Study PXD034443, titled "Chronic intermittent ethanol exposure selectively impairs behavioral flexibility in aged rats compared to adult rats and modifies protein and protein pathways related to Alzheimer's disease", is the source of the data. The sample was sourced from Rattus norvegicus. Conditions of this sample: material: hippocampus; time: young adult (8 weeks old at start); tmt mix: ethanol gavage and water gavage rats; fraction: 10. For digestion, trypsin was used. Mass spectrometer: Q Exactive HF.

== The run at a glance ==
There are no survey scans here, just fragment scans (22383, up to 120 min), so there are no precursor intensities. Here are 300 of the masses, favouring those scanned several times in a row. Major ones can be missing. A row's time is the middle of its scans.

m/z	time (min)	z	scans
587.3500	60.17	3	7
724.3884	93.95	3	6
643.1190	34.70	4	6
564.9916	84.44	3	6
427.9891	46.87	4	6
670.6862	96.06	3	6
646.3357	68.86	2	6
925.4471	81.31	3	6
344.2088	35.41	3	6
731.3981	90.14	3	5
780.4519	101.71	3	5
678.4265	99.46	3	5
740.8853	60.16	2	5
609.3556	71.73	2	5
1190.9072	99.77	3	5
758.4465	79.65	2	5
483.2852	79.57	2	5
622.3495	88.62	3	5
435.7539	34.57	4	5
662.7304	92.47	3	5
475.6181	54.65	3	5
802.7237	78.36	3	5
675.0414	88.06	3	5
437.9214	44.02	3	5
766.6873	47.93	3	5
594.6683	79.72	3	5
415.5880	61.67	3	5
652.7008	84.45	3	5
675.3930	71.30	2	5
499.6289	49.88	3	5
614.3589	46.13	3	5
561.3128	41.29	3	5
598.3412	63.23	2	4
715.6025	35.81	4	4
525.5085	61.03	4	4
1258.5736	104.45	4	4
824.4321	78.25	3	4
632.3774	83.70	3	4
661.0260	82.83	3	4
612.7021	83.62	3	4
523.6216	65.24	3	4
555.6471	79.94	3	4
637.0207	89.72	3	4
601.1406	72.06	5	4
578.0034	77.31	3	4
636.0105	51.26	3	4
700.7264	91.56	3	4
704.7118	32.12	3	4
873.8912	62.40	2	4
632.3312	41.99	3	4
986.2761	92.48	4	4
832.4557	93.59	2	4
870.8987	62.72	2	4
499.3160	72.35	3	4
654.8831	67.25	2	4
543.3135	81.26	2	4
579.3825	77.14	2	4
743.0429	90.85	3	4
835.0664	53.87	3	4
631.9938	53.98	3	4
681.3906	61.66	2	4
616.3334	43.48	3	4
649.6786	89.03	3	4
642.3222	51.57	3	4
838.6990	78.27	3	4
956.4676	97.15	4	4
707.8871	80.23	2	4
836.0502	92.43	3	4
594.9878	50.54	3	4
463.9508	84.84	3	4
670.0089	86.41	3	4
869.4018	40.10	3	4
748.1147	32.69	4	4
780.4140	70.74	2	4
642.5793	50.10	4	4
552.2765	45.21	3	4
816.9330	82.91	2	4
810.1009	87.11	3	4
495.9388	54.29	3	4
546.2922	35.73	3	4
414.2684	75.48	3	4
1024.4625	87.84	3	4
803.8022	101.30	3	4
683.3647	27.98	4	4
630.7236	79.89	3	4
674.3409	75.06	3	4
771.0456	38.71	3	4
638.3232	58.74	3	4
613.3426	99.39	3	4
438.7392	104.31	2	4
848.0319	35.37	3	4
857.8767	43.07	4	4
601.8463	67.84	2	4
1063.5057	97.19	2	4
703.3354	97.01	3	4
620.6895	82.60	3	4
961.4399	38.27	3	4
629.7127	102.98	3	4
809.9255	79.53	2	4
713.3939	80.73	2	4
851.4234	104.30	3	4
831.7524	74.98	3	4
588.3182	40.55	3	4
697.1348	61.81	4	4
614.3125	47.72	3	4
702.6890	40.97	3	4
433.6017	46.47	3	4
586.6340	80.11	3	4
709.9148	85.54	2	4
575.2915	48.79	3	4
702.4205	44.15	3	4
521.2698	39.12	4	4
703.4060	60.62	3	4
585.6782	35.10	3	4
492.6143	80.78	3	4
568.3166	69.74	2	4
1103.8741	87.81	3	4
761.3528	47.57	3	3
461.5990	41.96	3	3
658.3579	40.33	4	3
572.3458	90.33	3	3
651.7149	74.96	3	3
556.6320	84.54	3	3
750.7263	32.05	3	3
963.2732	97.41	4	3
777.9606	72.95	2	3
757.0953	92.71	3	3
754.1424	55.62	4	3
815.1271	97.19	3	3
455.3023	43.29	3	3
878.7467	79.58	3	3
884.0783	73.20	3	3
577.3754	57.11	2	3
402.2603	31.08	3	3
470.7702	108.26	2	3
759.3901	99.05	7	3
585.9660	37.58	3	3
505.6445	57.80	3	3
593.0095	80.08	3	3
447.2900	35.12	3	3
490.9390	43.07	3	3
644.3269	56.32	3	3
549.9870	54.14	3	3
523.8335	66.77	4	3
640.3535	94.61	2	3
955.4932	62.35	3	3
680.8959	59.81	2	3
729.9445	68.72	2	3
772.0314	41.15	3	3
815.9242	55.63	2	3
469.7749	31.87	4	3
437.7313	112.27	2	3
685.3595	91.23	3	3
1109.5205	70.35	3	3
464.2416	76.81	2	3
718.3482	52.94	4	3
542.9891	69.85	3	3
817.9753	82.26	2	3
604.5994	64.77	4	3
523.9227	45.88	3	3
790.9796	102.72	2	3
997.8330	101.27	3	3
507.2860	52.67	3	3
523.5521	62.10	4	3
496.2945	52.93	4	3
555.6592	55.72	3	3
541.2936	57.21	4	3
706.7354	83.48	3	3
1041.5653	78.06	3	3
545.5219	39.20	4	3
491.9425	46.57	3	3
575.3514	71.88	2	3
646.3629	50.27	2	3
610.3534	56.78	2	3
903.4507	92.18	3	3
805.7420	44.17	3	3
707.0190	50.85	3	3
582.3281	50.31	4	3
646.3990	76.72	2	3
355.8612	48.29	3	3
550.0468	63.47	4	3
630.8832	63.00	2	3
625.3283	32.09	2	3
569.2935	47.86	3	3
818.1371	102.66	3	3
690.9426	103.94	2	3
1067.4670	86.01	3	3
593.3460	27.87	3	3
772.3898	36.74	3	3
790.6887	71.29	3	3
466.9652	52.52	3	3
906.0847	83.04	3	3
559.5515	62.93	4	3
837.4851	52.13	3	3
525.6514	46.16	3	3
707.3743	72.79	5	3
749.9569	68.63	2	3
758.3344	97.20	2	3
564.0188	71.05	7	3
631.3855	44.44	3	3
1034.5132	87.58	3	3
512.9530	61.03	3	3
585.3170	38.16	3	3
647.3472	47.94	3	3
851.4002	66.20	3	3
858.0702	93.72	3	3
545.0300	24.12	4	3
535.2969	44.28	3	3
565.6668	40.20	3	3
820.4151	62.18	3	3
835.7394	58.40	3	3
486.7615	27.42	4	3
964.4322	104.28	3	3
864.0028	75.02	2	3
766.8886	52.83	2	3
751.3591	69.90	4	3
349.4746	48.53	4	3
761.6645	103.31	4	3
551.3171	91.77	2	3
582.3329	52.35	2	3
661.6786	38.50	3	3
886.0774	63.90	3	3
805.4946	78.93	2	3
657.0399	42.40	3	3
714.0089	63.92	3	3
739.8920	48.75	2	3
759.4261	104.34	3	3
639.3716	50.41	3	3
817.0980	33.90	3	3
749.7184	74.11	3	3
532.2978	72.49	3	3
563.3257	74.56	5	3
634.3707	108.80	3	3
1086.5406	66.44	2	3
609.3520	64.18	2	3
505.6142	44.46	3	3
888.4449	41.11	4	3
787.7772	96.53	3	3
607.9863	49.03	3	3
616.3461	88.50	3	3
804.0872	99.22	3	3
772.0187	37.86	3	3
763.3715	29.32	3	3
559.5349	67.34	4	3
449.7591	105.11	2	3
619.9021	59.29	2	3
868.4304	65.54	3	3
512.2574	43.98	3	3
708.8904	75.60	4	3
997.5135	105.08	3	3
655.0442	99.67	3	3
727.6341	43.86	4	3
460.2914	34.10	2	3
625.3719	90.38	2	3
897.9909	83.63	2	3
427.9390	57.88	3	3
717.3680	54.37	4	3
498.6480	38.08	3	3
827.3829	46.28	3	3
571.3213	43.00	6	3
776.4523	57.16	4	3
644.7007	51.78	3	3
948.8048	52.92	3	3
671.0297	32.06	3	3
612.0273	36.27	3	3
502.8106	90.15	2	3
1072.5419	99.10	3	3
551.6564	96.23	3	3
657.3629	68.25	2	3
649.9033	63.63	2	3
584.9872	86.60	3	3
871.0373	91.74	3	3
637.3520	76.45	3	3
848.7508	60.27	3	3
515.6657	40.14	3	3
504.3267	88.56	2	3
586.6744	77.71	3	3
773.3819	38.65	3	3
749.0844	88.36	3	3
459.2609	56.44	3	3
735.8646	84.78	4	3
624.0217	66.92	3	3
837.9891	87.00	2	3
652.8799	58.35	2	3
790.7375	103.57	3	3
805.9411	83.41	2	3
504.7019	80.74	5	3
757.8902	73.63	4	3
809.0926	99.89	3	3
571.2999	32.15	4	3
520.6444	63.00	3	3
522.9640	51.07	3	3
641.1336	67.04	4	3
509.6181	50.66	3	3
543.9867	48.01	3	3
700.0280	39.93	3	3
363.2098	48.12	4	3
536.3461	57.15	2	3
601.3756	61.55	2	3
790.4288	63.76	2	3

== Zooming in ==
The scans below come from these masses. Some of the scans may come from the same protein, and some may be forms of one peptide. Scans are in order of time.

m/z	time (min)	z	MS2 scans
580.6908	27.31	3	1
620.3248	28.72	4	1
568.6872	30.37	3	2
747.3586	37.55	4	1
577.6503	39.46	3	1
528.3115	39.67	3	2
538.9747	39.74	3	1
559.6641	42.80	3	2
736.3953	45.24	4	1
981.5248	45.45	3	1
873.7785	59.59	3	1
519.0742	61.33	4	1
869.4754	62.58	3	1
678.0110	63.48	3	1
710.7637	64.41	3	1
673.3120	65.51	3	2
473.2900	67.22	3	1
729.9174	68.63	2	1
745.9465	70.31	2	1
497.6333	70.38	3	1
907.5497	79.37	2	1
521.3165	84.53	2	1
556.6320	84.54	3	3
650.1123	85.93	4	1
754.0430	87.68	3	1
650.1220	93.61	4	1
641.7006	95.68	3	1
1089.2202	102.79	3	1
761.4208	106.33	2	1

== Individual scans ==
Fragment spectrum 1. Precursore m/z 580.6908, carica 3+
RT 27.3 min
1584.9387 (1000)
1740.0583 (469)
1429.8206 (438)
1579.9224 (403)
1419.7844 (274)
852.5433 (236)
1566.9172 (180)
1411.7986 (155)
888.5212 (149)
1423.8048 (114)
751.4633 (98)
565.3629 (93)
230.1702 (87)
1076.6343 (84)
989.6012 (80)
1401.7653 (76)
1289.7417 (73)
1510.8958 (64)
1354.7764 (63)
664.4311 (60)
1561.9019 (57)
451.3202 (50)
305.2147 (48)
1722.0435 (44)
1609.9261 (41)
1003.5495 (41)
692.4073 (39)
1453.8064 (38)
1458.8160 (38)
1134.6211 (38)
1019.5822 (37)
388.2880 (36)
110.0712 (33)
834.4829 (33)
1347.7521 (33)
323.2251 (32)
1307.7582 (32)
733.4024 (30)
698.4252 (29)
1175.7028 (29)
Leading candidate: [+304.2071]-K[+304.2071]DHSVNK[+304.2071]
Confidence: near certain, 99%
Assignments: 1740.0583 is prec | 852.5433 is b2 | 888.5212 is y5 | 751.4633 is y4 | 565.3629 is y2 | 1076.6343 is b4 | 989.6012 is b3 | 1289.7417 is b6 | 664.4311 is y3 | 451.3202 is y1 | 305.2147 is intact tag | 1003.5495 is y6 | 110.0712 is imm(H) | 1175.7028 is b5

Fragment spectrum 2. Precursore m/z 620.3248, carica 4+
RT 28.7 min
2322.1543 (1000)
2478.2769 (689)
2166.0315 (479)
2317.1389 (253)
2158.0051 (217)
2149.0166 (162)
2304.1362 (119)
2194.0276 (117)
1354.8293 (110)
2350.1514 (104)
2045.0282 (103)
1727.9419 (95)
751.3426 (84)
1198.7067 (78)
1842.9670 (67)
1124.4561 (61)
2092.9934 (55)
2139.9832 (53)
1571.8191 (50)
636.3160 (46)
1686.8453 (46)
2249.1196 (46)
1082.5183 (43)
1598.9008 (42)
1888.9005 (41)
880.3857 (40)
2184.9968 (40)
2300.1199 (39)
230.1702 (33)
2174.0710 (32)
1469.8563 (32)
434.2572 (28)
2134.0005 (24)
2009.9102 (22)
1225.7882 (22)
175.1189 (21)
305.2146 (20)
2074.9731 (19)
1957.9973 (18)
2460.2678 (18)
Leading candidate: [+304.2071]-ESDDEEDEEK[+304.2071]K[+304.2071]GR
Confidence: near certain, 99%
Assignments: 2478.2769 is prec | 1354.8293 is y6 | 2045.0282 is y12 | 1727.9419 is y9 | 751.3426 is b4 | 1842.9670 is y10 | 1124.4561 is b7 | 636.3160 is b3 | 1598.9008 is y8 | 880.3857 is b5 | 1469.8563 is y7 | 434.2572 is b1 | 1225.7882 is y5 | 175.1189 is y1 | 305.2146 is intact tag | 1957.9973 is y11

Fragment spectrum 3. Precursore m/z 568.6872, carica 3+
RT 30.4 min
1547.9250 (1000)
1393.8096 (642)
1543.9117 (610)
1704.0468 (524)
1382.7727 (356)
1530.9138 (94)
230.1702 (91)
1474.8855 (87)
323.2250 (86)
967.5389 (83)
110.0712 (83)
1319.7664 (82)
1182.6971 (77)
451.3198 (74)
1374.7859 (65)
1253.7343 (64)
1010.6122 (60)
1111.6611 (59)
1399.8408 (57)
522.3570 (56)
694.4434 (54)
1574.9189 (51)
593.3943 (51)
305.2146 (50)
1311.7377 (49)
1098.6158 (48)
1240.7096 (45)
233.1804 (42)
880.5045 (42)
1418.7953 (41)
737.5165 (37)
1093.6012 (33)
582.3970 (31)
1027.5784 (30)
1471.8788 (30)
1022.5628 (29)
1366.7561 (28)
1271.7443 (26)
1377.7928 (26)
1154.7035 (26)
Leading candidate: [+304.2071]-K[+304.2071]SGETAAK[+304.2071]
Confidence: very likely, 90%
Assignments: 1704.0468 is prec | 967.5389 is y7 | 1182.6971 is b6 | 451.3198 is y1 | 1253.7343 is b7 | 1010.6122 is b4 | 1111.6611 is b5 | 522.3570 is y2 | 694.4434 is y4 | 593.3943 is y3 | 305.2146 is intact tag | 880.5045 is y6 | 737.5165 is b1 | 1154.7035 is a6

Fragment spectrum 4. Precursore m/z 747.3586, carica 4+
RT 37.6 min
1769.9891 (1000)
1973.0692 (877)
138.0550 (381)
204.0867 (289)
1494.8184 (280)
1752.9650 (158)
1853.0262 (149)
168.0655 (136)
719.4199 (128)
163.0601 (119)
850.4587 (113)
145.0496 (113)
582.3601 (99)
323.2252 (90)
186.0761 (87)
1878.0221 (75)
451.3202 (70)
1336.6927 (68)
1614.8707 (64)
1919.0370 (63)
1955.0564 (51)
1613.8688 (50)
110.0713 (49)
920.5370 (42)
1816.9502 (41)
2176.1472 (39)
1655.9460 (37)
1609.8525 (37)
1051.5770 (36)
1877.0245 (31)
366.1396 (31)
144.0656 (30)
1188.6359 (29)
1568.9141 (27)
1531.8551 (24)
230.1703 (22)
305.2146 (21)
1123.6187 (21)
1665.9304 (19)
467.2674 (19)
Leading candidate: [+304.2071]-N[+1216.4229]STTLVMHMK[+304.2071]
Confidence: very likely, 90%
Assignments: 1769.9891 is Y0 | 1973.0692 is Y1 | 138.0550 is HexNAc fragment | 204.0867 is HexNAc | 168.0655 is HexNAc-2H2O | 719.4199 is y3 | 850.4587 is y4 | 582.3601 is y2 | 186.0761 is HexNAc-H2O | 451.3202 is y1 | 110.0713 is imm(H) | 920.5370 is b6 | 2176.1472 is Y2 | 1051.5770 is b7 | 366.1396 is HexHexNAc | 144.0656 is HexNAc fragment | 1188.6359 is b8 | 305.2146 is intact tag

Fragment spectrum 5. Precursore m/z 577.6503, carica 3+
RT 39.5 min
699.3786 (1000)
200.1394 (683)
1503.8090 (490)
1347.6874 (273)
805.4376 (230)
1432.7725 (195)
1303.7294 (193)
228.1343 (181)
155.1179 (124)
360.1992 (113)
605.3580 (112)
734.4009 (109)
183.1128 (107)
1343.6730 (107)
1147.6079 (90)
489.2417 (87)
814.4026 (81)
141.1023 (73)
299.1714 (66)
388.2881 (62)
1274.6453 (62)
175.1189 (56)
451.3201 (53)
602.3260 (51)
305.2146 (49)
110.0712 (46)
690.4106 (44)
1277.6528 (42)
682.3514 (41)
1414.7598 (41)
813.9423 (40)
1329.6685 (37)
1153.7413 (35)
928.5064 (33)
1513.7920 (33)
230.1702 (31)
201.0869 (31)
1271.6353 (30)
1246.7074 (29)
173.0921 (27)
Leading candidate: NIAEGK[+304.2071]DPLEGQR
Confidence: near certain, 99%
Assignments: 699.3786 is y6 | 200.1394 is a2 | 1503.8090 is y11 | 1432.7725 is y10 | 1303.7294 is y9 | 228.1343 is b2 | 360.1992 is y3 | 605.3580 is int. GK[+304.2071]D | 734.4009 is int. EGK[+304.2071]D | 489.2417 is y4 | 814.4026 is y7 | 299.1714 is b3 | 175.1189 is y1 | 602.3260 is y5 | 305.2146 is intact tag | 690.4106 is int. AEGK[+304.2071] | 682.3514 is y6-17 | 1414.7598 is y10-18 | 201.0869 is int. AE | 1246.7074 is y8 | 173.0921 is int. AE-28

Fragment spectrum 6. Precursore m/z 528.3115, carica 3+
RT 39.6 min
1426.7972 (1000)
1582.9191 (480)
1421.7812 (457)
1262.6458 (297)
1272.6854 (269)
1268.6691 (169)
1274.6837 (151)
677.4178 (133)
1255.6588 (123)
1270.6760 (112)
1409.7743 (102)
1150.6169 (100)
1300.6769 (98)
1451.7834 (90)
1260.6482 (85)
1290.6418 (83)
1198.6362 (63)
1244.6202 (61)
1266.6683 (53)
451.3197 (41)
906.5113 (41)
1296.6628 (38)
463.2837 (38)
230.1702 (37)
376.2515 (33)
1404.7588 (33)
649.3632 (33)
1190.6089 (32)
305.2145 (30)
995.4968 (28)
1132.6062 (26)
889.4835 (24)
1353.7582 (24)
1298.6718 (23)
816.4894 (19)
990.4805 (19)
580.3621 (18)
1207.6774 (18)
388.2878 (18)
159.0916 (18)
Leading candidate: [+304.2071]-ASWTRPEK[+304.2071]
Confidence: very likely, 90%
Assignments: 1582.9191 is prec | 677.4178 is y3 | 451.3197 is y1 | 906.5113 is b5 | 463.2837 is b2 | 376.2515 is b1 | 649.3632 is b3 | 305.2145 is intact tag | 1132.6062 is b7 | 889.4835 is b5-17 | 816.4894 is y4-17 | 580.3621 is y2 | 1207.6774 is y7 | 159.0916 is imm(W)

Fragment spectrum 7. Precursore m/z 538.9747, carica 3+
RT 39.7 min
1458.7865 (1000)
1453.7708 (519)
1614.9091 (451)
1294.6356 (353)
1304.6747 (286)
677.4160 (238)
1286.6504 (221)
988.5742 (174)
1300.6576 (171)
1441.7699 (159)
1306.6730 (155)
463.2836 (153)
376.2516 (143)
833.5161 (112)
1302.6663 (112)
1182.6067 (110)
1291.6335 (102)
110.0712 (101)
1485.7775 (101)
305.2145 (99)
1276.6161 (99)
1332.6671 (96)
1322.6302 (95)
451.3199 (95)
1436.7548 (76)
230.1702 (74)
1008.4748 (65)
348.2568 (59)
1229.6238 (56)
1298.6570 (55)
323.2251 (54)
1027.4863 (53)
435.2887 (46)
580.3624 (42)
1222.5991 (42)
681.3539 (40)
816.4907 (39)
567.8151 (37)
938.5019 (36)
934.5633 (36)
Against scan 6, the neutral mass is about 31.99 Da heavier. Shared peaks include scan 6's b1, b2, y1, y2 and y3. Moved by the same mass: that scan's b3 to 681.3539, b5 to 938.5019.
Leading candidate: [+304.2071]-ASW[+31.9898]TRPEK[+304.2071]
Confidence: very likely, 90%
Assignments: 1614.9091 is prec | 677.4160 is y3 | 463.2836 is b2 | 376.2516 is b1 | 833.5161 is y4 | 305.2145 is intact tag | 451.3199 is y1 | 348.2568 is a1 | 435.2887 is a2 | 580.3624 is y2 | 681.3539 is b3 | 816.4907 is y4-17 | 567.8151 is y6-18(2+) | 938.5019 is b5 | 934.5633 is y5

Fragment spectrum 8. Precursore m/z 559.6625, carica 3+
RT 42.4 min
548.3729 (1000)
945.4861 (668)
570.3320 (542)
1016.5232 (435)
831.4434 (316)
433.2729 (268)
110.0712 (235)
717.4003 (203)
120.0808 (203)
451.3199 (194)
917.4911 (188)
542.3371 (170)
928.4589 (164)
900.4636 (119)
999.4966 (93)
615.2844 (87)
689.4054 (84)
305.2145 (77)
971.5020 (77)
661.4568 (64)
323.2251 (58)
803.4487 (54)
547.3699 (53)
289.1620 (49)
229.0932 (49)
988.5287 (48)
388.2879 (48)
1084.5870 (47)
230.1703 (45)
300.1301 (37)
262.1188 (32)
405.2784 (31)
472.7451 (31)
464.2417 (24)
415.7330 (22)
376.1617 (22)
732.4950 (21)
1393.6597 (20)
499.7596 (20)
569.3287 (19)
Leading candidate: [+304.2071]-QHFNNALPK[+304.2071]
Confidence: near certain, 99%
Assignments: 548.3729 is y2 | 945.4861 is b5 | 570.3320 is b2 | 1016.5232 is b6 | 831.4434 is b4 | 433.2729 is b1 | 110.0712 is imm(H) | 717.4003 is b3 | 120.0808 is imm(F) | 451.3199 is y1 | 917.4911 is a5 | 542.3371 is a2 | 928.4589 is b5-17 | 999.4966 is b6-17 | 689.4054 is a3 | 305.2145 is intact tag | 661.4568 is y3 | 803.4487 is a4 | 229.0932 is int. NN | 988.5287 is a6 | 300.1301 is int. NNA | 262.1188 is int. FN | 405.2784 is a1 | 464.2417 is b5-18(2+) | 376.1617 is int. FNN | 732.4950 is y4 | 499.7596 is b6-18(2+)

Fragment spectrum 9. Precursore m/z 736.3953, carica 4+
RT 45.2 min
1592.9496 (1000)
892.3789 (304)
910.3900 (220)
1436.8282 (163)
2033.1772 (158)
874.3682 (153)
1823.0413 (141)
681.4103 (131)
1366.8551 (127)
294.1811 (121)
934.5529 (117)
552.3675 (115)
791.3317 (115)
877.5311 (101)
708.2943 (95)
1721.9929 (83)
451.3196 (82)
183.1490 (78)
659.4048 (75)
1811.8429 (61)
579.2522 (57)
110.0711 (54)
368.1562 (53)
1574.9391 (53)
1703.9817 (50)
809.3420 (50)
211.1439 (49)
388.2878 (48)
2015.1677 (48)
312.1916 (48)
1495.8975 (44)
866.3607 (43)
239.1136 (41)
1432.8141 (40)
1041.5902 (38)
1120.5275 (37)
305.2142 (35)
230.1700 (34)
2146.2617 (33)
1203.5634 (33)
Leading candidate: HTEPNETTPLTEPEK[+304.2071]GPVETK[+304.2071]
Confidence: near certain, 99%
Assignments: 1592.9496 is y9 | 892.3789 is b8-18 | 910.3900 is b8 | 2033.1772 is y13 | 1823.0413 is y11 | 681.4103 is y3 | 1366.8551 is y7 | 294.1811 is int. TPL-18 | 934.5529 is y6 | 552.3675 is y2 | 791.3317 is b7-18 | 877.5311 is y5 | 708.2943 is b6 | 1721.9929 is y10 | 451.3196 is y1 | 183.1490 is int. PL-28 | 659.4048 is int. PEK[+304.2071] | 579.2522 is b5 | 110.0711 is imm(H) | 368.1562 is b3 | 1574.9391 is y9-18 | 1703.9817 is y10-18 | 809.3420 is b7 | 211.1439 is int. PL | 2015.1677 is y13-18 | 312.1916 is int. TPL | 1495.8975 is y8 | 239.1136 is b2 | 1120.5275 is b10 | 305.2142 is intact tag | 1203.5634 is b11-18

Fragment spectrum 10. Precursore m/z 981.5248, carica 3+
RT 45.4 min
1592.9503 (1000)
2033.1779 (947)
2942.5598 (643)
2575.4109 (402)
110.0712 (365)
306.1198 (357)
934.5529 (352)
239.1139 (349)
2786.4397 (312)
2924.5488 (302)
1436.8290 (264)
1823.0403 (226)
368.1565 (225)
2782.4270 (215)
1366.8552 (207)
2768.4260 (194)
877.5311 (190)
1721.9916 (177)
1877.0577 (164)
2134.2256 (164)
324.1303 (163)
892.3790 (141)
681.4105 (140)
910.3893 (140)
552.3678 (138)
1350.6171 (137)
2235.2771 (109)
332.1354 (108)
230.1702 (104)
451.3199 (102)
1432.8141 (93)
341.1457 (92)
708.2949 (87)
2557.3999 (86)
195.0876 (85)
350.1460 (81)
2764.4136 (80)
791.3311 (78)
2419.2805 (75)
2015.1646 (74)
The same neutral mass as scan 9, in a different charge state and at about the same time. Recurring here: scan 9's y3, y5, y6, y7, y9, y10, y11 and y13.
Leading candidate: HTEPNETTPLTEPEK[+304.2071]GPVETK[+304.2071]
Confidence: near certain, 99%
Assignments: 1592.9503 is y9 | 2033.1779 is y13 | 2942.5598 is prec | 2575.4109 is y18 | 110.0712 is imm(H) | 934.5529 is y6 | 239.1139 is b2 | 1823.0403 is y11 | 368.1565 is b3 | 1366.8552 is y7 | 877.5311 is y5 | 1721.9916 is y10 | 2134.2256 is y14 | 892.3790 is b8-18 | 681.4105 is y3 | 910.3893 is b8 | 552.3678 is y2 | 1350.6171 is b12 | 2235.2771 is y15 | 451.3199 is y1 | 341.1457 is int. EPN | 708.2949 is b6 | 2557.3999 is y18-18 | 350.1460 is b3-18 | 791.3311 is b7-18 | 2015.1646 is y13-18

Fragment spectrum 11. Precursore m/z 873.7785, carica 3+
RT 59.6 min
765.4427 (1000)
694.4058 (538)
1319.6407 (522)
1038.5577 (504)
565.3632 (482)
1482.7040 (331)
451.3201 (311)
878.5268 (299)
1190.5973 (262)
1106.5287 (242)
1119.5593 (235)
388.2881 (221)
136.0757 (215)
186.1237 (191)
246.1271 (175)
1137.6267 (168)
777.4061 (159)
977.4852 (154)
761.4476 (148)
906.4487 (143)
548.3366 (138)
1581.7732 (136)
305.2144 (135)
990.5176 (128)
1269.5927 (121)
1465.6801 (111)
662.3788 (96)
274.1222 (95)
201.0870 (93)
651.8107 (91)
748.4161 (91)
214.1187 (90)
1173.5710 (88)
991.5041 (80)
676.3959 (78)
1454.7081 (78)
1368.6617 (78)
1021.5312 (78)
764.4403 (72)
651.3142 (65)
Leading candidate: NVDK[+304.2071]NDEAEYVC[+57.0215]IAENK[+304.2071]
Confidence: near certain, 99%
Assignments: 765.4427 is y4 | 694.4058 is y3 | 1319.6407 is b9 | 1038.5577 is y6 | 565.3632 is y2 | 1482.7040 is b10 | 451.3201 is y1 | 878.5268 is y5 | 1190.5973 is b8 | 1119.5593 is b7 | 136.0757 is imm(Y) | 186.1237 is a2 | 246.1271 is int. C[+57.0215]I-28 | 1137.6267 is y7 | 777.4061 is int. DK[+304.2071]ND | 761.4476 is b4 | 548.3366 is y2-17 | 1581.7732 is b11 | 305.2144 is intact tag | 990.5176 is b6 | 1465.6801 is b10-17 | 662.3788 is int. DK[+304.2071]N | 274.1222 is int. C[+57.0215]I | 201.0870 is int. EA | 651.8107 is b9-17(2+) | 748.4161 is y4-17 | 214.1187 is b2 | 1173.5710 is b8-17 | 676.3959 is y3-18 | 1454.7081 is a10 | 1021.5312 is y6-17 | 651.3142 is b9-18(2+)

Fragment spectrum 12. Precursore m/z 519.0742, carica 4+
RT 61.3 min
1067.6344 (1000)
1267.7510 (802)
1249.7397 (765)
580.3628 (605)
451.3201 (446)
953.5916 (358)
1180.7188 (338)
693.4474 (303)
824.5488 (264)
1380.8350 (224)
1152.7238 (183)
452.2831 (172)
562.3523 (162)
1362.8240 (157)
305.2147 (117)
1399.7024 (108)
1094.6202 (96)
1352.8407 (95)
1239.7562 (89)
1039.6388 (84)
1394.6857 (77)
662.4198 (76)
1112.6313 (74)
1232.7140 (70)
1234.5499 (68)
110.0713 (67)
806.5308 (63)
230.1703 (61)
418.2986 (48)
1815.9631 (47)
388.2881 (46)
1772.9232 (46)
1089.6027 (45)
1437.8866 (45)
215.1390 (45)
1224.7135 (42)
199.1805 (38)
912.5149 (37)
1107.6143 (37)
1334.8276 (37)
Leading candidate: [+304.2071]-SK[+304.2071]ENISLLEK[+304.2071]
Confidence: near certain, 99%
Assignments: 1067.6344 is b4 | 1267.7510 is b6 | 1249.7397 is y8 | 580.3628 is y2 | 451.3201 is y1 | 953.5916 is b3 | 1180.7188 is b5 | 693.4474 is y3 | 824.5488 is b2 | 1380.8350 is b7 | 1152.7238 is a5 | 562.3523 is y2-18 | 1362.8240 is b7-18 | 305.2147 is intact tag | 1352.8407 is a7 | 1239.7562 is a6 | 1039.6388 is a4 | 1232.7140 is y8-17 | 806.5308 is y4

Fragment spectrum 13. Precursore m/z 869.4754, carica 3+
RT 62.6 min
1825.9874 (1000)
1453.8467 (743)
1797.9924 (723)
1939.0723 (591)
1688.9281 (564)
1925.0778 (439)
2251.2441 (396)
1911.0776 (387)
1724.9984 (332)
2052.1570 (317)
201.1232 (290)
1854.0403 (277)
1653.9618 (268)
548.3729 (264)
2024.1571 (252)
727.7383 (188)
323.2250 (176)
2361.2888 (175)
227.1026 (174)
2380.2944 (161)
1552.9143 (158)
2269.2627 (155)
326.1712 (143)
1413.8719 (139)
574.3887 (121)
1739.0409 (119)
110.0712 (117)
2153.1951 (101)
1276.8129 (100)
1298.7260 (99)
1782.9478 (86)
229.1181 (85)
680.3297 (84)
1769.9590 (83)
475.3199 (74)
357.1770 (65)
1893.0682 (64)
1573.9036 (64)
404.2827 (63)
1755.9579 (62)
Leading candidate: DIQPEVAEATVPGRPGAELQPK[+304.2071]
Confidence: near certain, 99%
Assignments: 1453.8467 is y11 | 1925.0778 is y16 | 1724.9984 is y14 | 201.1232 is a2 | 1854.0403 is y15 | 1653.9618 is y13 | 548.3729 is y2 | 2024.1571 is y17 | 2361.2888 is y20-17 | 1552.9143 is y12 | 326.1712 is int. PEV | 2153.1951 is y18 | 229.1181 is b2 | 357.1770 is b3

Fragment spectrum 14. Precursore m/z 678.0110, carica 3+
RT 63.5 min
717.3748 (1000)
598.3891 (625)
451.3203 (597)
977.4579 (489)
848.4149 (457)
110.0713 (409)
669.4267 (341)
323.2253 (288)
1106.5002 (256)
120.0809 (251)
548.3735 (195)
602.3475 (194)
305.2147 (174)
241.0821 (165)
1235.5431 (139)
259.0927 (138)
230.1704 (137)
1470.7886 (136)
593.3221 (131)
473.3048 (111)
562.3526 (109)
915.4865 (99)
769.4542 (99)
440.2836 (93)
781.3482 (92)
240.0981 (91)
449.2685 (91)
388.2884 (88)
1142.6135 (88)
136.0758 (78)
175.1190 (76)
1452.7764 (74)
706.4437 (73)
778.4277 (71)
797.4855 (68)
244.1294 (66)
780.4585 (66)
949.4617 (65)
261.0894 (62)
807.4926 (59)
Leading candidate: [+304.2071]-PAEDMEEEQAFK[+304.2071]
Confidence: near certain, 99%
Assignments: 717.3748 is b4 | 598.3891 is y2 | 451.3203 is y1 | 977.4579 is b6 | 848.4149 is b5 | 669.4267 is y3 | 1106.5002 is b7 | 120.0809 is imm(F) | 602.3475 is b3 | 305.2147 is intact tag | 241.0821 is int. EE-18 | 1235.5431 is b8 | 259.0927 is int. EE | 473.3048 is b2 | 797.4855 is y4 | 780.4585 is y4-17 | 949.4617 is a6 | 261.0894 is int. ME

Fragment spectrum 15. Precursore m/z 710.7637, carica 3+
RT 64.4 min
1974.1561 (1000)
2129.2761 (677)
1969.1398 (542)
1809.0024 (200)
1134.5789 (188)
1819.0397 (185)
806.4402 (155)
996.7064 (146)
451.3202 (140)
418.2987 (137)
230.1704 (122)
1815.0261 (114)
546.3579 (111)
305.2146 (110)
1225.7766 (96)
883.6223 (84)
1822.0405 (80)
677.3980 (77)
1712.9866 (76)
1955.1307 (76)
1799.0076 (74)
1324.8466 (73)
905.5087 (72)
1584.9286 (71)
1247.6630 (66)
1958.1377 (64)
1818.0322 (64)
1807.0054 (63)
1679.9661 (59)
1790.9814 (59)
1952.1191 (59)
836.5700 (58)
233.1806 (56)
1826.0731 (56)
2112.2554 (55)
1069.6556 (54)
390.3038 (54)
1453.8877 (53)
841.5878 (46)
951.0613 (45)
Leading candidate: [+304.2071]-LQMEVNDIK[+304.2071]K[+304.2071]
Confidence: near certain, 99%
Assignments: 1134.5789 is b7 | 806.4402 is b4 | 996.7064 is y3 | 451.3202 is y1 | 418.2987 is b1 | 546.3579 is b2 | 305.2146 is intact tag | 1225.7766 is y5 | 883.6223 is y2 | 677.3980 is b3 | 1712.9866 is y9 | 1324.8466 is y6 | 905.5087 is b5 | 1584.9286 is y8 | 1247.6630 is b8 | 1679.9661 is b9 | 390.3038 is a1 | 1453.8877 is y7

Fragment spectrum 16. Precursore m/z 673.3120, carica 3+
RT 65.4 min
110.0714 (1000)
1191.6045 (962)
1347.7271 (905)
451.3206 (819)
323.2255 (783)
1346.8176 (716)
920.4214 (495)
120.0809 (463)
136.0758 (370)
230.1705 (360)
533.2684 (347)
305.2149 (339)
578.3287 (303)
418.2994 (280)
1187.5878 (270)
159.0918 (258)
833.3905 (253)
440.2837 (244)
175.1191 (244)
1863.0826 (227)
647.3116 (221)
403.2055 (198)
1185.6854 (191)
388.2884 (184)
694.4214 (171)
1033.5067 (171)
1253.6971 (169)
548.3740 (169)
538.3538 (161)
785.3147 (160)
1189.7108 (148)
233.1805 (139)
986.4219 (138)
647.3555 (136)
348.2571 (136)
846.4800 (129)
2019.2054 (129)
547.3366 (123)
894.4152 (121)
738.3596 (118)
Leading candidate: [+304.2071]-LC[+57.0215]C[+57.0215]SC[+57.0215]ISWNPSSSR
Confidence: near certain, 99%
Assignments: 920.4214 is y8 | 533.2684 is y5 | 305.2149 is intact tag | 578.3287 is b2 | 418.2994 is b1 | 159.0918 is imm(W) | 833.3905 is y7 | 175.1191 is y1 | 647.3116 is y6 | 1033.5067 is y9 | 738.3596 is b3

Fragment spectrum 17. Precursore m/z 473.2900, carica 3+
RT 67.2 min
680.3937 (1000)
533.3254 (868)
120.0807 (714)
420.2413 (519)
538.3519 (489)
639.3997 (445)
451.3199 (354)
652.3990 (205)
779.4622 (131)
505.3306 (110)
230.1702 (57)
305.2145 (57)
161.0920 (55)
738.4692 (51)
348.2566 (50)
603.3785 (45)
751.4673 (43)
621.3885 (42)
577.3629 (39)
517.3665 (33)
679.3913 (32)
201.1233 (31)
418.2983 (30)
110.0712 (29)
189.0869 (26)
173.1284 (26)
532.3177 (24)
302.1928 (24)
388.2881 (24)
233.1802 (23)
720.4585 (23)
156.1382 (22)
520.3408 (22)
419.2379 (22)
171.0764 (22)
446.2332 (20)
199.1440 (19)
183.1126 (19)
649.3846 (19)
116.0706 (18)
Leading candidate: [+304.2071]-DIFVTSK[+304.2071]
Confidence: near certain, 99%
Assignments: 680.3937 is b3 | 533.3254 is b2 | 120.0807 is imm(F) | 420.2413 is b1 | 538.3519 is y2 | 639.3997 is y3 | 451.3199 is y1 | 652.3990 is a3 | 779.4622 is b4 | 505.3306 is a2 | 305.2145 is intact tag | 161.0920 is int. TS-28 | 738.4692 is y4 | 751.4673 is a4 | 621.3885 is y3-18 | 201.1233 is int. VT | 189.0869 is int. TS | 173.1284 is int. VT-28 | 720.4585 is y4-18 | 520.3408 is y2-18 | 171.0764 is int. TS-18 | 183.1126 is int. VT-18

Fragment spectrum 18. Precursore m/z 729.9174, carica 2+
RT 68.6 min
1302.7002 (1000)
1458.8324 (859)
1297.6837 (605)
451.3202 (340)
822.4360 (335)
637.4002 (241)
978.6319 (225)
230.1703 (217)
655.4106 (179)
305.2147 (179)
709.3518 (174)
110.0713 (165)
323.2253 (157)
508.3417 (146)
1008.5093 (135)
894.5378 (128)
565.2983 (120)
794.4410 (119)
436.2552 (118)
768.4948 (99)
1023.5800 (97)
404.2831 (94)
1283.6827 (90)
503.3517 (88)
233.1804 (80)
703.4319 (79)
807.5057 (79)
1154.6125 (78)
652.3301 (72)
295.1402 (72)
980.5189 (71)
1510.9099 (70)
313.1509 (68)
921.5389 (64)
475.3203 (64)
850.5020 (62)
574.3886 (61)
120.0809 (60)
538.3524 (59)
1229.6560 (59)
Leading candidate: [+304.2071]-MESGLWK[+304.2071]
Confidence: near certain, 99%
Assignments: 1458.8324 is prec | 451.3202 is y1 | 822.4360 is b5 | 637.4002 is y2 | 305.2147 is intact tag | 709.3518 is b4 | 1008.5093 is b6 | 894.5378 is y5 | 565.2983 is b2 | 794.4410 is a5 | 436.2552 is b1 | 1023.5800 is y6 | 807.5057 is y4 | 652.3301 is b3 | 980.5189 is a6

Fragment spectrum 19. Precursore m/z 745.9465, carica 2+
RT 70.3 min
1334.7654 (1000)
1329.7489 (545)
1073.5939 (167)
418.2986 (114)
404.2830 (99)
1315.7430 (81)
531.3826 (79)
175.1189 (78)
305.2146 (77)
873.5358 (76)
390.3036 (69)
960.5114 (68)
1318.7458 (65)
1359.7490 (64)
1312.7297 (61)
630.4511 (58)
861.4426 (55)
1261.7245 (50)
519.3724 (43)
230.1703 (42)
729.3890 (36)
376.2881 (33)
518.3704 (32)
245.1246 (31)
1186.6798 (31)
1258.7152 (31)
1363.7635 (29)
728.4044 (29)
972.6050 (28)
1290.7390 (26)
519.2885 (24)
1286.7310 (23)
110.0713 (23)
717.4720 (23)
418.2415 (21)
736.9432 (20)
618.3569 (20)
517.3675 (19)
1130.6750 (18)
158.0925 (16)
Leading candidate: [+304.2071]-ILVDQVTGVSR
Confidence: near certain, 99%
Assignments: 1073.5939 is y10 | 418.2986 is b1 | 531.3826 is b2 | 175.1189 is y1 | 305.2146 is intact tag | 873.5358 is b5 | 390.3036 is a1 | 960.5114 is y9 | 630.4511 is b3 | 861.4426 is y8 | 729.3890 is y7-17 | 245.1246 is y2-17 | 728.4044 is y7-18 | 972.6050 is b6 | 519.2885 is y5 | 418.2415 is y4 | 736.9432 is prec-18(2+) | 618.3569 is y6 | 1130.6750 is b8 | 158.0925 is y1-17

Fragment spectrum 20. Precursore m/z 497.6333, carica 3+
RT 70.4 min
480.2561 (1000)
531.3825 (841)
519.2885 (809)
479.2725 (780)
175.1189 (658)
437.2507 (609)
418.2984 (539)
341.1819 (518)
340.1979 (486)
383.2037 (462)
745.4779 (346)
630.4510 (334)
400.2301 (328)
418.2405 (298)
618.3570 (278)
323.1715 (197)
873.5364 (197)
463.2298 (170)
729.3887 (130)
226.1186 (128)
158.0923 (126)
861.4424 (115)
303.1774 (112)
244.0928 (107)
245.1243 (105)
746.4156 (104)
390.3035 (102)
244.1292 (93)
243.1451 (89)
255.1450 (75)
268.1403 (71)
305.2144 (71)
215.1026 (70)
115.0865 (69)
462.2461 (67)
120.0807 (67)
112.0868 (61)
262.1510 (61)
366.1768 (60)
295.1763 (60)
Same neutral mass as scan 19, at another charge and at about the same time. The peaks in common include that scan's b2, b3, b5, y1, y4, y5, y6 and y8.
Leading candidate: [+304.2071]-ILVDQVTGVSR
Confidence: near certain, 99%
Assignments: 531.3825 is b2 | 519.2885 is y5 | 175.1189 is y1 | 418.2984 is b1 | 745.4779 is b4 | 630.4510 is b3 | 400.2301 is y4-18 | 418.2405 is y4 | 618.3570 is y6 | 873.5364 is b5 | 729.3887 is y7-17 | 226.1186 is int. GVS-18 | 158.0923 is y1-17 | 861.4424 is y8 | 244.0928 is int. DQ | 245.1243 is y2-17 | 746.4156 is y7 | 390.3035 is a1 | 244.1292 is int. GVS | 305.2144 is intact tag | 215.1026 is int. VD | 112.0868 is imm(R-17) | 262.1510 is y2

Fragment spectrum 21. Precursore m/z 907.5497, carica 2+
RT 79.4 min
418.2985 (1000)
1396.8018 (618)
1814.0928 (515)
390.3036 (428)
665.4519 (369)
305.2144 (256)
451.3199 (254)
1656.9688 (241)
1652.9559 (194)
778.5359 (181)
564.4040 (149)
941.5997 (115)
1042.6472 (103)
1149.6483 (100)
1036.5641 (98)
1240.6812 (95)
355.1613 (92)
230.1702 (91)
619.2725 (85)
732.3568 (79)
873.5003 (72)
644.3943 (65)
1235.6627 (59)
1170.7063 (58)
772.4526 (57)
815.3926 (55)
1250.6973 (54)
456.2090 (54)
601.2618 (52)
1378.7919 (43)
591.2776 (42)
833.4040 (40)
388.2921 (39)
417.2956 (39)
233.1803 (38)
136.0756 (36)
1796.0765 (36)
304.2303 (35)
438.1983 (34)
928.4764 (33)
Leading candidate: [+304.2071]-IPEQTYITLK[+304.2071]
Confidence: near certain, 99%
Assignments: 418.2985 is b1 | 1396.8018 is y9 | 1814.0928 is prec | 390.3036 is a1 | 665.4519 is y3 | 305.2144 is intact tag | 451.3199 is y1 | 778.5359 is y4 | 564.4040 is y2 | 941.5997 is y5 | 1042.6472 is y6 | 1149.6483 is b7 | 1036.5641 is b6 | 355.1613 is int. PEQ | 619.2725 is int. PEQTY | 732.3568 is int. PEQTYI | 873.5003 is b5 | 644.3943 is b3 | 1170.7063 is y7 | 772.4526 is b4 | 1250.6973 is b8 | 456.2090 is int. PEQT | 1378.7919 is y9-18 | 136.0756 is imm(Y)

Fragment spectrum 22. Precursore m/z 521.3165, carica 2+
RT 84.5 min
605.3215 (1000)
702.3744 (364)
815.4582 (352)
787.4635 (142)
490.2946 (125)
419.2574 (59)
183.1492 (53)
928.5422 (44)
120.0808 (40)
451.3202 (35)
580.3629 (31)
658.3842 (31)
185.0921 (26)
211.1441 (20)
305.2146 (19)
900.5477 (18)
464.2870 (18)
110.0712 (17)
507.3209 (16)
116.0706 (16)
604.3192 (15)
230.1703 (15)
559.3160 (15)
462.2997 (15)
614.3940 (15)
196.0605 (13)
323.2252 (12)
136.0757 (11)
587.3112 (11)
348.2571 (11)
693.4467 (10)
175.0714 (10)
Leading candidate: no reliable match

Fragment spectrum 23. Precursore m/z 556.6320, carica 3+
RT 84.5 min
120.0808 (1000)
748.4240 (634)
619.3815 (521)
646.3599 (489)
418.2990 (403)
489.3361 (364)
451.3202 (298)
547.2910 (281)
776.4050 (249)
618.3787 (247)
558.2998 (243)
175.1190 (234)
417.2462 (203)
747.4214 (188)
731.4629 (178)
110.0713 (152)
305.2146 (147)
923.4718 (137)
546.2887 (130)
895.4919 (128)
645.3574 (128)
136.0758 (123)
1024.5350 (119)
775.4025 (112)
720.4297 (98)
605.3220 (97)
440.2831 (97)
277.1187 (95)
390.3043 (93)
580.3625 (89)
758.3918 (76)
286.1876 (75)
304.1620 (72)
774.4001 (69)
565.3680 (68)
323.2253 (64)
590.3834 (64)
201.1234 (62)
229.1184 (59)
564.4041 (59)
Leading candidate: [+304.2071]-IAEEFEVELER
Confidence: near certain, 99%
Assignments: 120.0808 is imm(F) | 418.2990 is b1 | 489.3361 is b2 | 618.3787 is b3 | 175.1190 is y1 | 417.2462 is y3 | 747.4214 is b4 | 305.2146 is intact tag | 546.2887 is y4 | 645.3574 is y5 | 277.1187 is int. EF | 390.3043 is a1 | 304.1620 is y2 | 774.4001 is y6 | 590.3834 is a3 | 201.1234 is int. EV-28 | 229.1184 is int. EV

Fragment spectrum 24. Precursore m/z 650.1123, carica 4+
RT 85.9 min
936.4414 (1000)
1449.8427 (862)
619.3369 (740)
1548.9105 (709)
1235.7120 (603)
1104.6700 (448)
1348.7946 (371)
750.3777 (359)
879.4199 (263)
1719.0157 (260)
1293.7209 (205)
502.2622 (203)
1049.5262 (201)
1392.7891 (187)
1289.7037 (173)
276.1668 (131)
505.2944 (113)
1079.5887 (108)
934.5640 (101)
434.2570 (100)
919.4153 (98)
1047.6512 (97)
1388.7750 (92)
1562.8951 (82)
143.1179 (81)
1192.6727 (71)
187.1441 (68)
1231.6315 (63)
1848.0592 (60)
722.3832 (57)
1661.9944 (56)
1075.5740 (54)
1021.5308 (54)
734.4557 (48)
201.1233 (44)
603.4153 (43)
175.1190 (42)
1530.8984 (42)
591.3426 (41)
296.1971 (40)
Leading candidate: [+304.2071]-EANMEGIVTIMGLK[+304.2071]PETR
Confidence: near certain, 99%
Assignments: 936.4414 is b6 | 1449.8427 is y10 | 619.3369 is b3 | 1548.9105 is y11 | 1235.7120 is y8 | 1104.6700 is y7 | 1348.7946 is y9 | 750.3777 is b4 | 879.4199 is b5 | 1719.0157 is y13 | 502.2622 is y4 | 1049.5262 is b7 | 276.1668 is y2 | 505.2944 is b2 | 934.5640 is y5 | 434.2570 is b1 | 919.4153 is b6-17 | 1047.6512 is y6 | 1231.6315 is b9-18 | 1848.0592 is y14 | 722.3832 is a4 | 1661.9944 is y12 | 1021.5308 is a7 | 734.4557 is int. MGLK[+304.2071] | 201.1233 is int. VT | 603.4153 is int. GLK[+304.2071] | 175.1190 is y1 | 1530.8984 is y11-18 | 591.3426 is a3

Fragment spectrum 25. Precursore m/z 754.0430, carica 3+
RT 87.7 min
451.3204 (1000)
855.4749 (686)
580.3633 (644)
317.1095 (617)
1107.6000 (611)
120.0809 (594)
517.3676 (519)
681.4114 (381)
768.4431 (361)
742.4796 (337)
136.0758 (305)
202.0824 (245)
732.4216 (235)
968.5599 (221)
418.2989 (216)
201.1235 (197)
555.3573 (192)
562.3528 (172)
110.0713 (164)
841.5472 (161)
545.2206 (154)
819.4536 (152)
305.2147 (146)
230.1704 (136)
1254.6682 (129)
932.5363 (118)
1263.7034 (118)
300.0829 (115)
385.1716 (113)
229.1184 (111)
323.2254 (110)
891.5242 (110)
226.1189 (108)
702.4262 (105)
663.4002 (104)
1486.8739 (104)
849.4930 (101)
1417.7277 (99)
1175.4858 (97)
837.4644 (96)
Leading candidate: SNDIDLEGFDSVISSTEK[+304.2071]
Confidence: near certain, 99%
Assignments: 451.3204 is y1 | 855.4749 is y5 | 580.3633 is y2 | 317.1095 is b3 | 120.0809 is imm(F) | 681.4114 is y3 | 768.4431 is y4 | 202.0824 is b2 | 968.5599 is y6 | 201.1235 is int. IS | 562.3528 is y2-18 | 545.2206 is b5 | 305.2147 is intact tag | 300.0829 is b3-17 | 229.1184 is int. DI | 663.4002 is y3-18 | 1175.4858 is b11-18 | 837.4644 is y5-18

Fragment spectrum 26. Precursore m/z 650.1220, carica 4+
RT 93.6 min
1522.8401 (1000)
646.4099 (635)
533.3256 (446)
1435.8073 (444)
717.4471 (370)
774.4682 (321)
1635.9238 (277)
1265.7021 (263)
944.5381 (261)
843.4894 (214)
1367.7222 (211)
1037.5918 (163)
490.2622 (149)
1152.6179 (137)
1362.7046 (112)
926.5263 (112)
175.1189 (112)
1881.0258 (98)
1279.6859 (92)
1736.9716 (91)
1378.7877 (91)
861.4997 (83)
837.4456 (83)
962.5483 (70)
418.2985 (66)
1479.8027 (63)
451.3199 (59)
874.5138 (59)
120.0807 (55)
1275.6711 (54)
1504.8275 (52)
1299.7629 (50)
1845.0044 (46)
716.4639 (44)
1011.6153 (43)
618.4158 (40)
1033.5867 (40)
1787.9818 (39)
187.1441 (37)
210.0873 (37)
Leading candidate: [+304.2071]-IDLAGSTLSGILDK[+304.2071]DLSDR
Confidence: near certain, 99%
Assignments: 1522.8401 is y11 | 646.4099 is b3 | 533.3256 is b2 | 1435.8073 is y10 | 717.4471 is b4 | 774.4682 is b5 | 1635.9238 is y12 | 1265.7021 is y8 | 944.5381 is b7-18 | 843.4894 is b6-18 | 1037.5918 is y6 | 490.2622 is y4 | 1152.6179 is y7 | 175.1189 is y1 | 1881.0258 is y15 | 1736.9716 is y13 | 1378.7877 is y9 | 861.4997 is b6 | 962.5483 is b7 | 418.2985 is b1 | 1504.8275 is y11-18 | 618.4158 is a3

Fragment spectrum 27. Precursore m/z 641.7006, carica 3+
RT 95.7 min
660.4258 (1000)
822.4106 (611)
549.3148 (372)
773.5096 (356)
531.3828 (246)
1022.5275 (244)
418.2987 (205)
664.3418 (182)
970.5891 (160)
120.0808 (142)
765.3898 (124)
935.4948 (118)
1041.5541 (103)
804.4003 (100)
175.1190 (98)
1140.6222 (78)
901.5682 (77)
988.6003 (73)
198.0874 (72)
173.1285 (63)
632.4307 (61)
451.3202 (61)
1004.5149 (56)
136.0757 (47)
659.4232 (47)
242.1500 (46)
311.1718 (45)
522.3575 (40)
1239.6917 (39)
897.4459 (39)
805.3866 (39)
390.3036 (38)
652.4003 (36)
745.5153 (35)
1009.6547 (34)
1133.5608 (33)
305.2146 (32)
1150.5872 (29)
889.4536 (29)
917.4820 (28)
Leading candidate: [+304.2071]-LLELQSIGTN[+0.9840]NFLR
Confidence: near certain, 98%
Assignments: 660.4258 is b3 | 822.4106 is y7 | 549.3148 is y4 | 773.5096 is b4 | 531.3828 is b2 | 1022.5275 is y9 | 418.2987 is b1 | 664.3418 is y5 | 970.5891 is b6-18 | 120.0808 is imm(F) | 765.3898 is y6 | 935.4948 is y8 | 804.4003 is y7-18 | 175.1190 is y1 | 901.5682 is b5 | 988.6003 is b6 | 632.4307 is a3 | 1004.5149 is y9-18 | 242.1500 is int. LQ | 805.3866 is y7-17 | 390.3036 is a1 | 745.5153 is a4 | 1133.5608 is y10-17 | 305.2146 is intact tag | 1150.5872 is y10 | 917.4820 is y8-18

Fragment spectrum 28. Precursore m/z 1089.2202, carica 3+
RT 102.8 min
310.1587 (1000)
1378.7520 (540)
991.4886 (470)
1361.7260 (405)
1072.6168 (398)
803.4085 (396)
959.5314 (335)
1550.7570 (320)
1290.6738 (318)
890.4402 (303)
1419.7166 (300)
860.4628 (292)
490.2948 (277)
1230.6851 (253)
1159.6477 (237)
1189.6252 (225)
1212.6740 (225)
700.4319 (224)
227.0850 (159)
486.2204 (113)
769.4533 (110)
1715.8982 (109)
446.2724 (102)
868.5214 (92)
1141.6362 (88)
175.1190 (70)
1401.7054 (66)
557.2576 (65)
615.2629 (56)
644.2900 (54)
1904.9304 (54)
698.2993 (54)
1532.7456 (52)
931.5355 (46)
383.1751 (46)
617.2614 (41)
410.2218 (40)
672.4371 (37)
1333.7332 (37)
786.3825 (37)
Leading candidate: [+304.2071]-GQPLC[+57.0215]VLSAMK[+226.0776]METVVTSPMEGTIR
Confidence: very likely, 90%
Assignments: 991.4886 is y9 | 1361.7260 is b10 | 1072.6168 is b7 | 803.4085 is y7 | 959.5314 is b6 | 1550.7570 is y14 | 1290.6738 is y12 | 890.4402 is y8 | 1419.7166 is y13 | 860.4628 is b5 | 490.2948 is b2 | 1230.6851 is b9 | 1159.6477 is b8 | 1189.6252 is y11 | 1212.6740 is b9-18 | 700.4319 is b4 | 486.2204 is int. MK[+226.0776] | 1715.8982 is b11 | 446.2724 is y4 | 1141.6362 is b8-18 | 175.1190 is y1 | 1401.7054 is y13-18 | 557.2576 is int. AMK[+226.0776] | 615.2629 is int. K[+226.0776]ME | 644.2900 is int. SAMK[+226.0776] | 1904.9304 is y15 | 1532.7456 is y14-18 | 931.5355 is a6 | 617.2614 is int. MK[+226.0776]M | 672.4371 is a4 | 1333.7332 is a10 | 786.3825 is y7-17

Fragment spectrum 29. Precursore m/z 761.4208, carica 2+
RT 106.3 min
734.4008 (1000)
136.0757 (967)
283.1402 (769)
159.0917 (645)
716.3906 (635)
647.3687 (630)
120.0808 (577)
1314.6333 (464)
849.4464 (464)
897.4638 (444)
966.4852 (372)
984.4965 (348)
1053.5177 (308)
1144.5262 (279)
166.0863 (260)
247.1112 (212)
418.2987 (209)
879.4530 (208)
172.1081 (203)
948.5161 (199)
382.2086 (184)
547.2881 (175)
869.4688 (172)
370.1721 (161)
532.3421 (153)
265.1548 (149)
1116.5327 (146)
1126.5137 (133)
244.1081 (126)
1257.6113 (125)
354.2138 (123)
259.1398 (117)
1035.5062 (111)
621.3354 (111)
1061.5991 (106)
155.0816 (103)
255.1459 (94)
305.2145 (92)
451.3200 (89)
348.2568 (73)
Leading candidate: [+304.2071]-AMNLDVLLTPM
Confidence: likely, 70%
Assignments: 849.4464 is b5 | 247.1112 is y2 | 948.5161 is b6 | 621.3354 is b3 | 1061.5991 is b7 | 305.2145 is intact tag | 348.2568 is a1

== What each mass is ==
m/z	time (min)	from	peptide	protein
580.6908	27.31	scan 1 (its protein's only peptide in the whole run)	[+304.2071]-K[+304.2071]DHSVNK[+304.2071]	Ly6h (rests on one peptide)
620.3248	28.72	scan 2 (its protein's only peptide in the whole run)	[+304.2071]-ESDDEEDEEK[+304.2071]K[+304.2071]GR	Tmem132b (rests on one peptide)
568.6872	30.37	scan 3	[+304.2071]-K[+304.2071]SGETAAK[+304.2071]	Ptcd3
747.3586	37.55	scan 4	[+304.2071]-N[+1216.4229]STTLVMHMK[+304.2071]	Lrp1
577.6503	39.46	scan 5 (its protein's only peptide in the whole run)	NIAEGK[+304.2071]DPLEGQR	Aip (rests on one peptide)
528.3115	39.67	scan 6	[+304.2071]-ASWTRPEK[+304.2071]	Ncam1
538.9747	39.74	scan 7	[+304.2071]-ASW[+31.9898]TRPEK[+304.2071]	Ncam1
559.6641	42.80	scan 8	[+304.2071]-QHFNNALPK[+304.2071]	Dclk2
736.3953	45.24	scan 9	HTEPNETTPLTEPEK[+304.2071]GPVETK[+304.2071]	Ncam1
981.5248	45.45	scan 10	HTEPNETTPLTEPEK[+304.2071]GPVETK[+304.2071]	Ncam1
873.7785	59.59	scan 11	NVDK[+304.2071]NDEAEYVC[+57.0215]IAENK[+304.2071]	Ncam1
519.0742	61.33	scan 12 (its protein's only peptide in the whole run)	[+304.2071]-SK[+304.2071]ENISLLEK[+304.2071]	Eea1 (rests on one peptide)
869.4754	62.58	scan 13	DIQPEVAEATVPGRPGAELQPK[+304.2071]	Letm1
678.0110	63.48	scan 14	[+304.2071]-PAEDMEEEQAFK[+304.2071]	Hnrnpk
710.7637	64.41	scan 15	[+304.2071]-LQMEVNDIK[+304.2071]K[+304.2071]	Sh3kbp1
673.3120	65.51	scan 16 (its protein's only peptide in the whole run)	[+304.2071]-LC[+57.0215]C[+57.0215]SC[+57.0215]ISWNPSSSR	Nucleoporin SEH1 (A6IXW2) (rests on one peptide)
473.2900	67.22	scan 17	[+304.2071]-DIFVTSK[+304.2071]	Lrp1
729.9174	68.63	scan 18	[+304.2071]-MESGLWK[+304.2071]	Ptcd3
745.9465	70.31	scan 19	[+304.2071]-ILVDQVTGVSR	Elavl4
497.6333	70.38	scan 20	[+304.2071]-ILVDQVTGVSR	Elavl4
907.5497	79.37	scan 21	[+304.2071]-IPEQTYITLK[+304.2071]	Cep170
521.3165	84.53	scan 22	no label	-
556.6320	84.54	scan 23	[+304.2071]-IAEEFEVELER	Pc
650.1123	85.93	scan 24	[+304.2071]-EANMEGIVTIMGLK[+304.2071]PETR	Ncam1
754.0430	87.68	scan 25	SNDIDLEGFDSVISSTEK[+304.2071]	Sh3kbp1
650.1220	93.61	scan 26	[+304.2071]-IDLAGSTLSGILDK[+304.2071]DLSDR	Sh3kbp1
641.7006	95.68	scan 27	[+304.2071]-LLELQSIGTN[+0.9840]NFLR	Letm1
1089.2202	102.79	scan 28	[+304.2071]-GQPLC[+57.0215]VLSAMK[+226.0776]METVVTSPMEGTIR	Pc
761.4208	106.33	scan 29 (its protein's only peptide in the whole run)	[+304.2071]-AMNLDVLLTPM (uncertain)	Faah, if the peptide is right (rests on one peptide)

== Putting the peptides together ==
- Scans 3 and 18: 2 peptides of Small ribosomal subunit protein mS39 (Ptcd3, A0A8I6ANU2). These scans cover residues 136-143 and 256-262 of its 747 residues.
- Scans 4 and 17: 2 peptides of Prolow-density lipoprotein receptor-related protein 1 (Lrp1, G3V928). These scans cover residues 691-697 and 1826-1835 of its 4545 residues.
- Scans 6, 7, 9, 10, 11 and 24: 4 peptides of Neural cell adhesion molecule 1 (Ncam1, P13596). These scans cover residues 277-293, 355-362, 565-582 and 806-826 of its 858 residues.
- Scans 13 and 27: 2 peptides of Mitochondrial proton/calcium exchanger protein (Letm1, Q5XIN6). These scans cover residues 331-344 and 492-513 of its 739 residues.
- Scans 15, 25 and 26: 3 peptides of SH3 domain-containing kinase-binding protein 1 (Sh3kbp1, Q925Q9). These scans cover residues 483-519 and 695-704 of its 709 residues.
- Scans 23 and 28: 2 peptides of Pyruvate carboxylase, mitochondrial (Pc, P52873). These scans cover residues 1044-1054 and 1134-1158 of its 1178 residues.